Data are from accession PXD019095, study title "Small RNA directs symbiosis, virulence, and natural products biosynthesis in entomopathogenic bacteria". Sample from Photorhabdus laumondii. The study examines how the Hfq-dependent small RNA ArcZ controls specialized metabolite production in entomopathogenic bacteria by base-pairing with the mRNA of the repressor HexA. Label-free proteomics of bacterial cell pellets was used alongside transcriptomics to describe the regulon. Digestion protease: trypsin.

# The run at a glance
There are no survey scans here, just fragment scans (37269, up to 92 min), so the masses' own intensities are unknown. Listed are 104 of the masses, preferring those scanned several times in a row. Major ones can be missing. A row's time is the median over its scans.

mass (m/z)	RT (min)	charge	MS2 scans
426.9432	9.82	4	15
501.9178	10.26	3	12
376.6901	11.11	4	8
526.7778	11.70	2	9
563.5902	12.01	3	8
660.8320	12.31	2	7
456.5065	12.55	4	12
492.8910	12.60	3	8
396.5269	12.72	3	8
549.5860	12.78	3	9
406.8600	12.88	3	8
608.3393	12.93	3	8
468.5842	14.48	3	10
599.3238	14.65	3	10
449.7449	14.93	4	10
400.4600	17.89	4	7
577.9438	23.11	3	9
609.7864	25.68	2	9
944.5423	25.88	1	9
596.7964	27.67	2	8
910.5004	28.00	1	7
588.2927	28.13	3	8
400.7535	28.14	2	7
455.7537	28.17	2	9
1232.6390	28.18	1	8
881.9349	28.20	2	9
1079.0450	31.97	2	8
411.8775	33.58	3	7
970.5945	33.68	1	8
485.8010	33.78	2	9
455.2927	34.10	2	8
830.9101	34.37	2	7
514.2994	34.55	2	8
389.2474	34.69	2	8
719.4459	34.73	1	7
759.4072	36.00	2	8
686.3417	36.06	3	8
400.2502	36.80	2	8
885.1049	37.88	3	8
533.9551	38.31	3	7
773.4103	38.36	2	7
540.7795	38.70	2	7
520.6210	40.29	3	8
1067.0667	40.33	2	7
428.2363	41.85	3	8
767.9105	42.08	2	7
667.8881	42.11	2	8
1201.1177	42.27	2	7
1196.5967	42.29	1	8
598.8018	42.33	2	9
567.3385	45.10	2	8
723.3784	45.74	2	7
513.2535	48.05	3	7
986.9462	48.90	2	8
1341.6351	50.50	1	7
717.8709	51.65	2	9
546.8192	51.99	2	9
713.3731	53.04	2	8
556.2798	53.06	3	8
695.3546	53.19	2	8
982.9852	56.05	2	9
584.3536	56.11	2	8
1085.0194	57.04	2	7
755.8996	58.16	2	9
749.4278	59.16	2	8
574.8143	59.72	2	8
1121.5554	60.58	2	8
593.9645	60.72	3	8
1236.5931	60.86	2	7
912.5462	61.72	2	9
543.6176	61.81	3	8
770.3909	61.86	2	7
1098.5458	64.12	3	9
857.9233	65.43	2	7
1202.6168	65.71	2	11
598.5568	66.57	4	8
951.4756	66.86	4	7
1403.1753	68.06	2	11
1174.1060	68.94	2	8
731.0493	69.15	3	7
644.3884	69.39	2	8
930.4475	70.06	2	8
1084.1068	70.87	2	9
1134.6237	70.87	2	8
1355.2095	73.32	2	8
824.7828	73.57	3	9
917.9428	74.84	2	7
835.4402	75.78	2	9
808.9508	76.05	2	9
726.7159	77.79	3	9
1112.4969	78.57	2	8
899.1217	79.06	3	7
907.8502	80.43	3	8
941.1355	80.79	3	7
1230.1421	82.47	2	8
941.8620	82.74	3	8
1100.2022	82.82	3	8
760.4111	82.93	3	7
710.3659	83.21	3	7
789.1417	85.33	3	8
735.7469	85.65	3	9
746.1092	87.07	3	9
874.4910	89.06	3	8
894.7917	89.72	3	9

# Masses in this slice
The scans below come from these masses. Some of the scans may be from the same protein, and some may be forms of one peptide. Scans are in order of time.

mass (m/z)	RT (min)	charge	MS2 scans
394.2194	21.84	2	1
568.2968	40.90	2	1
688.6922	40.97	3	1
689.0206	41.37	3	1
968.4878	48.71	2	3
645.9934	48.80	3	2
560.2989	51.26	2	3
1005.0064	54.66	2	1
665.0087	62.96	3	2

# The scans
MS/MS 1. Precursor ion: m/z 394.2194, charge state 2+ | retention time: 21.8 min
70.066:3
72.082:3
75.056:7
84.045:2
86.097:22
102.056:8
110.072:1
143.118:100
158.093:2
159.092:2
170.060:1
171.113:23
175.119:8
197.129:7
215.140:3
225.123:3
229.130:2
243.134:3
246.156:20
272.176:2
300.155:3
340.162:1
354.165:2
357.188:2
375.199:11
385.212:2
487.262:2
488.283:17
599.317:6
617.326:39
Candidates, best first:
* GIELEAR - 0.99
From: PTS system mannose-specific EIIAB component (manX, Q7N3L8)
Marked peaks:
immonium E-H2O	84.045
immonium L/I	86.097
immonium E	102.056
a2	143.118
y1-NH3	158.093
b2	171.113
y1	175.119
int. IE-CO	215.140
int. IE-H2O	225.123
y2-NH3	229.130
int. IE	243.134
y2	246.156
b3	300.155
y3-H2O	357.188
y3	375.199
prec-H2O 2+	385.212
y4	488.283
y5-H2O	599.317
y5	617.326

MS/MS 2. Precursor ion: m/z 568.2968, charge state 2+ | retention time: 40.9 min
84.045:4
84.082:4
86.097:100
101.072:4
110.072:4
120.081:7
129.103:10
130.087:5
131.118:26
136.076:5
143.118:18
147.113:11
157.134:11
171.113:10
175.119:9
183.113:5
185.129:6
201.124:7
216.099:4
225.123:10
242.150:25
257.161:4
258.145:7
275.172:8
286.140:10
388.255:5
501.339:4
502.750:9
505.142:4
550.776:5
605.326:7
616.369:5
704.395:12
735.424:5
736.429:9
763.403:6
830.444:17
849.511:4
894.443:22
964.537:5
Candidates, best first:
* LQMM(ox)DLLQK - 0.95
From: PTS system mannose-specific EIIAB component (manX, Q7N3L8)
Marked peaks:
immonium Q-NH3	84.045
immonium K-NH3	84.082
immonium L/I	86.097
immonium Q	101.072
y1-H2O	129.103
y1-NH3	130.087
y1	147.113
b2-NH3	225.123
b2	242.150
y2-H2O	257.161
y2-NH3	258.145
y2	275.172
y3	388.255
y4	501.339
y8-H2O 2+	502.750
y5	616.369
y6	763.403
y7-CH4SO	830.444
y7	894.443

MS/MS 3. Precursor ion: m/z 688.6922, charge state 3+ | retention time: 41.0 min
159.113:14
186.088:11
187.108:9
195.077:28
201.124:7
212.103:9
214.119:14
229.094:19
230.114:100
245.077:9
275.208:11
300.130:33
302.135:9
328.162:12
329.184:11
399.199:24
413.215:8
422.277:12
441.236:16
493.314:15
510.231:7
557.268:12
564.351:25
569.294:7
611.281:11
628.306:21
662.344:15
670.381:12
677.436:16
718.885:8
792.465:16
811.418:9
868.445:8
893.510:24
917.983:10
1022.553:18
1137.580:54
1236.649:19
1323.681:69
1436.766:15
Candidates, best first:
* TQVNNAISVDETDIAAFKK - 0.99
From: PTS system mannose-specific EIIAB component (manX, Q7N3L8)
Marked peaks:
int. SV-CO	159.113
int. NA	186.088
int. SV	187.108
int. IS	201.124
b2-H2O	212.103
int. VN	214.119
int. NN	229.094
b2	230.114
int. DE	245.077
y2	275.208
int. NNA	300.130
int. SVD	302.135
int. VNN	328.162
b3	329.184
int. VNNA	399.199
int. NNAI	413.215
y3	422.277
y4	493.314
b5	557.268
y5	564.351
y10 2+	569.294
b6-NH3	611.281
b6	628.306
y12 2+	662.344
y6	677.436
y13 2+	718.885
y7	792.465
y16 2+	868.445
y8	893.510
y17 2+	917.983
y9	1022.553
y10	1137.580
y11	1236.649
y12	1323.681
y13	1436.766

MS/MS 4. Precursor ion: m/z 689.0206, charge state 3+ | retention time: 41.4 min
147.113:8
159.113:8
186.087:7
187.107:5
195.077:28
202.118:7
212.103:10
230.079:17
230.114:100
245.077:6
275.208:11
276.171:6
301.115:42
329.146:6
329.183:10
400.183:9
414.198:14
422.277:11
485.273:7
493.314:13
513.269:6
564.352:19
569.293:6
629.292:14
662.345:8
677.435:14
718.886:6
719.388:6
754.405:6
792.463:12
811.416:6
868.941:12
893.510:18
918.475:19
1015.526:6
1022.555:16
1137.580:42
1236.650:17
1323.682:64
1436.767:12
Relative to scan 3, this peptide measures about 0.99 Da heavier. The peaks in common include that scan's y9, y10, y10 2+, y11, y12, y12 2+, y13 and y13 2+. Shifted by that mass, divided by the ion's charge: scan 3's b6 to 629.292, y16 2+ to 868.941, y17 2+ to 918.475.
Candidates, best first:
* TQVN(deam)NAISVDETDIAAFKK - 0.85
* TQVNN(deam)AISVDETDIAAFKK - 0.15
The site of the modification is ambiguous.
From: PTS system mannose-specific EIIAB component (manX, Q7N3L8)
Marked peaks, assuming the first:
y1	147.113
int. SV-CO	159.113
int. NA	186.087
int. SV	187.107
a2	202.118
b2-H2O	212.103
int. N(deam)N	230.079
b2	230.114
int. DE	245.077
y2	275.208
int. FK	276.171
int. N(deam)NA	301.115
int. VN(deam)N	329.146
b3	329.183
int. VN(deam)NA	400.183
int. N(deam)NAI	414.198
y3	422.277
y4	493.314
y5	564.352
y10 2+	569.293
b6	629.292
y12 2+	662.345
y6	677.435
y13 2+	718.886
y13 2+ M+1	719.388
y14 2+	754.405
y7	792.463
y16 2+	868.941
y8	893.510
y17 2+	918.475
y9	1022.555
y10	1137.580
y11	1236.650
y12	1323.682
y13	1436.767

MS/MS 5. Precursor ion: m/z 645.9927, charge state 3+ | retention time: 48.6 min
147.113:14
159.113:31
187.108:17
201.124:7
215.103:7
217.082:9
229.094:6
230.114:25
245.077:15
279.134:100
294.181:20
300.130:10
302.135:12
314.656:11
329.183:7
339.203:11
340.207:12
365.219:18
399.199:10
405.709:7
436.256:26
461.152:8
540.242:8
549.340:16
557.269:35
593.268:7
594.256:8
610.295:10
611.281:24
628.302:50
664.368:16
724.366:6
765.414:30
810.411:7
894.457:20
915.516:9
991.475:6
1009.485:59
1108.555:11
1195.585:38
Against scan 3, the neutral mass is about 128.10 Da lighter. The peaks in common include scan 3's b2, b3, b5 and b6. Moved by the same mass: that scan's y2 to 147.113 (y1 here), y3 to 294.181 (y2 here), y4 to 365.219 (y3 here), y5 to 436.256 (y4 here), y6 to 549.340 (y5 here).
Candidates, best first:
* TQVNNAISVDETDIAAFK - 0.99
From: PTS system mannose-specific EIIAB component (manX, Q7N3L8)
Marked peaks:
y1	147.113
int. SV-CO	159.113
int. SV	187.108
int. IS	201.124
int. VD	215.103
int. TD	217.082
int. NN	229.094
b2	230.114
int. DE	245.077
y2	294.181
int. NNA	300.130
int. SVD	302.135
b3	329.183
y3	365.219
int. VNNA	399.199
y4	436.256
int. DETD	461.152
b5-NH3	540.242
y5	549.340
b5	557.269
b6-H2O	610.295
b6-NH3	611.281
b6	628.302
y6	664.368
b7-NH3	724.366
y7	765.414
b8-H2O	810.411
y8	894.457
y9-H2O	991.475
y9	1009.485
y10	1108.555
y11	1195.585

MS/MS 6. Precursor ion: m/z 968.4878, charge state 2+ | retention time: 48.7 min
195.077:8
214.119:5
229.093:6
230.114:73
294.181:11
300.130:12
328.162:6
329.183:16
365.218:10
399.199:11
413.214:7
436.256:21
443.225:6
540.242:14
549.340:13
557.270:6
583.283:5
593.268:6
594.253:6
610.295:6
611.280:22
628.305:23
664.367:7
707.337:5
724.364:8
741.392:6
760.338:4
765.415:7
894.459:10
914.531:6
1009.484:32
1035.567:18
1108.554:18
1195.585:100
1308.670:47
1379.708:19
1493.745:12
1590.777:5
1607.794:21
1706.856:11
The same neutral mass as scan 5, at another charge and at about the same time. Shared peaks include scan 5's y4, y5, y6, y7, y8, y9, y10 and y11.
Candidates, best first:
* TQVNNAISVDETDIAAFK - 0.99
From: PTS system mannose-specific EIIAB component (manX, Q7N3L8)
Marked peaks:
int. VN	214.119
int. NN	229.093
b2	230.114
y2	294.181
int. NNA	300.130
int. VNN	328.162
b3	329.183
y3	365.218
int. VNNA	399.199
int. NNAI	413.214
y4	436.256
b4	443.225
b5-NH3	540.242
y5	549.340
b5	557.270
b6-H2O	610.295
b6-NH3	611.280
b6	628.305
y6	664.367
b7-NH3	724.364
b7	741.392
y7	765.415
y8	894.459
y9	1009.484
y10	1108.554
y11	1195.585
y12	1308.670
y13	1379.708
y14	1493.745
y15-NH3	1590.777
y15	1607.794
y16	1706.856

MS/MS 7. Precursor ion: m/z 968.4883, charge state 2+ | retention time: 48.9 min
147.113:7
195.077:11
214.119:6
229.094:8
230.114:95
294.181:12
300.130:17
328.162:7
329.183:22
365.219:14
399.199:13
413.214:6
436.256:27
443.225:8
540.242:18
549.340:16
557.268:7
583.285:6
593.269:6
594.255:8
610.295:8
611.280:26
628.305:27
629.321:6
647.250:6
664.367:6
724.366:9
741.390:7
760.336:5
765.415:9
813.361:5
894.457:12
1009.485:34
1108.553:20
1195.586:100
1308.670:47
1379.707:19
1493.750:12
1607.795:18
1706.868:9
Same precursor as scan 6 and at about the same time. Shared peaks include that scan's y9, y10, y11, y12, y13, y14, y15 and y16.
Candidates, best first:
* TQVNNAISVDETDIAAFK - 0.99
From: PTS system mannose-specific EIIAB component (manX, Q7N3L8)
Marked peaks:
y1	147.113
int. VN	214.119
int. NN	229.094
b2	230.114
y2	294.181
int. NNA	300.130
int. VNN	328.162
b3	329.183
y3	365.219
int. VNNA	399.199
int. NNAI	413.214
y4	436.256
b4	443.225
b5-NH3	540.242
y5	549.340
b5	557.268
b6-H2O	610.295
b6-NH3	611.280
b6	628.305
y6	664.367
b7-NH3	724.366
b7	741.390
y7	765.415
y8	894.457
y9	1009.485
y10	1108.553
y11	1195.586
y12	1308.670
y13	1379.707
y14	1493.750
y15	1607.795
y16	1706.868

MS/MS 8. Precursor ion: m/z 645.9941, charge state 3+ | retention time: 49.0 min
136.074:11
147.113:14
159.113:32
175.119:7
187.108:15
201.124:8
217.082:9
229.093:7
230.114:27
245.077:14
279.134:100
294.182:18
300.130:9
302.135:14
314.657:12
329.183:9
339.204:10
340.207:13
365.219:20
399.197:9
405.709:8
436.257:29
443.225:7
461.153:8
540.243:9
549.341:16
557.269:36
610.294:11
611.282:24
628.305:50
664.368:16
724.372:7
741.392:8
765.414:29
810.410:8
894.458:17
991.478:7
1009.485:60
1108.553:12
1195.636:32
The same neutral mass as scan 6, at another charge and at about the same time. Recurring here: scan 6's y3, y4, y5, y6, y7, y8, y9 and y10.
Candidates, best first:
* TQVNNAISVDETDIAAFK - 0.99
From: PTS system mannose-specific EIIAB component (manX, Q7N3L8)
Marked peaks:
y1	147.113
int. SV-CO	159.113
int. SV	187.108
int. IS	201.124
int. TD	217.082
int. NN	229.093
b2	230.114
int. DE	245.077
y2	294.182
int. NNA	300.130
int. SVD	302.135
b3	329.183
y3	365.219
int. VNNA	399.197
y4	436.257
b4	443.225
int. DETD	461.153
b5-NH3	540.243
y5	549.341
b5	557.269
b6-H2O	610.294
b6-NH3	611.282
b6	628.305
y6	664.368
b7	741.392
y7	765.414
b8-H2O	810.410
y8	894.458
y9-H2O	991.478
y9	1009.485
y10	1108.553

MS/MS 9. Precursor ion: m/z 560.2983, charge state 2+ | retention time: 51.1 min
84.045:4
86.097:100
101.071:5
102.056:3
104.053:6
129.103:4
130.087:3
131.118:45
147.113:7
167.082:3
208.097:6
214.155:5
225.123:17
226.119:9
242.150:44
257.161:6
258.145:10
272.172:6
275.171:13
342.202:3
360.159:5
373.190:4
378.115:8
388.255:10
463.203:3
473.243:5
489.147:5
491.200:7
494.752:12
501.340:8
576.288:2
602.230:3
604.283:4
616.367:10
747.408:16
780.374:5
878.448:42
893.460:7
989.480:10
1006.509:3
Compared with scan 2, the neutral mass is about 16.00 Da lighter. The peaks in common include scan 2's b2, y1, y2, y3, y4 and y5. Shifted by that mass: scan 2's y6 to 747.408, y7 to 878.448.
Candidates, best first:
* LQMMDLLQK - 0.99
From: PTS system mannose-specific EIIAB component (manX, Q7N3L8)
Marked peaks:
immonium Q-NH3	84.045
immonium L/I	86.097
immonium Q	101.071
immonium M	104.053
y1-H2O	129.103
y1-NH3	130.087
y1	147.113
a2	214.155
b2-NH3	225.123
b2	242.150
y2-H2O	257.161
y2-NH3	258.145
y2	275.171
int. DLL	342.202
int. MDL	360.159
b3	373.190
int. MMD	378.115
y3	388.255
int. MDLL	473.243
int. MMDL	491.200
y8-H2O 2+	494.752
y4	501.340
b5-NH3	602.230
y5	616.367
y6	747.408
y7	878.448
y8-NH3	989.480
y8	1006.509

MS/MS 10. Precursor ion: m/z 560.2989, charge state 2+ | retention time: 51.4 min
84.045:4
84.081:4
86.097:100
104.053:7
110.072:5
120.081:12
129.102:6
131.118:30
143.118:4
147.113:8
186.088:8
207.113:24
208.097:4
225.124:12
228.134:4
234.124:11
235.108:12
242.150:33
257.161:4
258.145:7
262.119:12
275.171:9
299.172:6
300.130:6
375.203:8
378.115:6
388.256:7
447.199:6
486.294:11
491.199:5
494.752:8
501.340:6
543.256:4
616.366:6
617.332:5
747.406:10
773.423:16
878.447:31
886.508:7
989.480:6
Same precursor as scan 9 and at about the same time. The peaks in common include that scan's b2, y1, y2, y3, y4, y5, y6 and y7.
Candidates, best first:
* LQMMDLLQK - 0.99
From: PTS system mannose-specific EIIAB component (manX, Q7N3L8)
Marked peaks:
immonium Q-NH3	84.045
immonium K-NH3	84.081
immonium L/I	86.097
immonium M	104.053
y1-H2O	129.102
y1	147.113
b2-NH3	225.124
b2	242.150
y2-H2O	257.161
y2-NH3	258.145
y2	275.171
int. MMD	378.115
y3	388.256
int. MMDL	491.199
y8-H2O 2+	494.752
y4	501.340
y5	616.366
y6	747.406
y7	878.447
y8-NH3	989.480
Probable co-eluting peptide: SFIGVMPEIK, charge 2, m/z 560.81; its peaks: b2 235.108, y4 486.294, y5 617.332, y7 773.423, y8 886.508

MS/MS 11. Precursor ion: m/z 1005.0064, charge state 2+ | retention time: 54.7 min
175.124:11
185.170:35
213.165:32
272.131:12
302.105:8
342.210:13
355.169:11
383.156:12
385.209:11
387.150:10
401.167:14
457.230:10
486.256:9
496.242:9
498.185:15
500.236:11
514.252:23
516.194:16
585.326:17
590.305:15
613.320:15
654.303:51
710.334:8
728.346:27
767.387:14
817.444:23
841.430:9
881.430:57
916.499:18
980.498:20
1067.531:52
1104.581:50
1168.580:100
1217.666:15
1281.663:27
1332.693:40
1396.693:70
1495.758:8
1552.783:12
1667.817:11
Candidates, best first:
* LVEDGVDITSVNIGGM(ox)AFR - 0.99
From: PTS system mannose-specific EIIAB component (manX, Q7N3L8)
Marked peaks:
int. GVDI	385.209
int. DGVD	387.150
int. VEDG	401.167
b4	457.230
a5	486.256
b5-H2O	496.242
b5	514.252
a6	585.326
y6-CH4SO	590.305
b6	613.320
y6	654.303
b7-H2O	710.334
b7	728.346
y7	767.387
y8-CH4SO	817.444
b8	841.430
y8	881.430
y9-CH4SO	916.499
y9	980.498
y10	1067.531
y11-CH4SO	1104.581
y11	1168.580
y12-CH4SO	1217.666
y12	1281.663
y13-CH4SO	1332.693
y13	1396.693
y14	1495.758
y15	1552.783
y16	1667.817

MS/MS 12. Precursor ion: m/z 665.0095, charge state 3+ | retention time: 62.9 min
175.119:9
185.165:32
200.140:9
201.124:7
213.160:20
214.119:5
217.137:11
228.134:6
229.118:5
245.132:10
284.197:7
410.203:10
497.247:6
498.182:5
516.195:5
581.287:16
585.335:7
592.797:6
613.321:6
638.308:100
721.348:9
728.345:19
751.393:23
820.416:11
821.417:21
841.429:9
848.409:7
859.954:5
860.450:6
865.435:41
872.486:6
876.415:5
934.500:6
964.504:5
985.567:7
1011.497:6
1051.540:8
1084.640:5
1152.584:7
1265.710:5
Against scan 11, this peptide measures about 15.99 Da lighter. Recurring here: scan 11's b6, b7 and b8. Moved by the same mass: scan 11's y6 to 638.308, y7 to 751.393, y8 to 865.435, y9 to 964.504, y10 to 1051.540.
Candidates, best first:
* LVEDGVDITSVNIGGMAFR - 0.99
From: PTS system mannose-specific EIIAB component (manX, Q7N3L8)
Marked peaks:
y1	175.119
a2	185.165
int. NI-CO	200.140
int. VE-CO	201.124
b2	213.160
int. VN	214.119
int. NI	228.134
int. VE	229.118
y5	581.287
b6	613.321
y6	638.308
b7	728.345
y7	751.393
b8	841.429
y8-NH3	848.409
y8	865.435
y9	964.504
b10-H2O	1011.497
y10	1051.540
y11	1152.584

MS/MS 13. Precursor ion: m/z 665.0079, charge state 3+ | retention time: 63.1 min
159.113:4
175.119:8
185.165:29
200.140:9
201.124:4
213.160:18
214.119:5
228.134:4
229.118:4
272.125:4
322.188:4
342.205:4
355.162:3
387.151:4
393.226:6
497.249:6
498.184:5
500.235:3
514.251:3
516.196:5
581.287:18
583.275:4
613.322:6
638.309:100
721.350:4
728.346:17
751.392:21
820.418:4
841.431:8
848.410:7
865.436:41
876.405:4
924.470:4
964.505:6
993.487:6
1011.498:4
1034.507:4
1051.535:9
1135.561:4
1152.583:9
The same precursor as scan 12 and at about the same time. The peaks in common include that scan's y1, y5, y6, y7, y8, y9, y10 and y11.
Candidates, best first:
* LVEDGVDITSVNIGGMAFR - 0.99
From: PTS system mannose-specific EIIAB component (manX, Q7N3L8)
Marked peaks:
y1	175.119
a2	185.165
int. NI-CO	200.140
int. VE-CO	201.124
b2	213.160
int. VN	214.119
int. NI	228.134
int. VE	229.118
int. DGV	272.125
y2	322.188
b3	342.205
int. DGVD	387.151
y3	393.226
b5	514.251
y5	581.287
b6	613.322
y6	638.309
b7	728.346
y7	751.392
b8	841.431
y8-NH3	848.410
y8	865.436
b9-H2O	924.470
y9	964.505
b10-H2O	1011.498
y10-NH3	1034.507
y10	1051.535
y11-NH3	1135.561
y11	1152.583

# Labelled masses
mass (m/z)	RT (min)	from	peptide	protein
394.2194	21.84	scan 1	GIELEAR	manX
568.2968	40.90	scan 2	LQMM(ox)DLLQK	manX
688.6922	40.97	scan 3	TQVNNAISVDETDIAAFKK	manX
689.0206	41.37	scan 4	TQVN(deam)NAISVDETDIAAFKK (site uncertain)	manX
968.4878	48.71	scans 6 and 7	TQVNNAISVDETDIAAFK	manX
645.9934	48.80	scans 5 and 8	TQVNNAISVDETDIAAFK	manX
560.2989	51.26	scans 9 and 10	LQMMDLLQK	manX
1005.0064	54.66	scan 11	LVEDGVDITSVNIGGM(ox)AFR	manX
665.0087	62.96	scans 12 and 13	LVEDGVDITSVNIGGMAFR	manX

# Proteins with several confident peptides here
- Scans 1, 2, 3, 4, 5, 6, 7, 8, 9, 10, 11, 12 and 13: 5 peptides of PTS system mannose-specific EIIAB component (manX, Q7N3L8). These scans cover residues 250-268, 272-290, 295-301 and 309-317 of its 327 residues.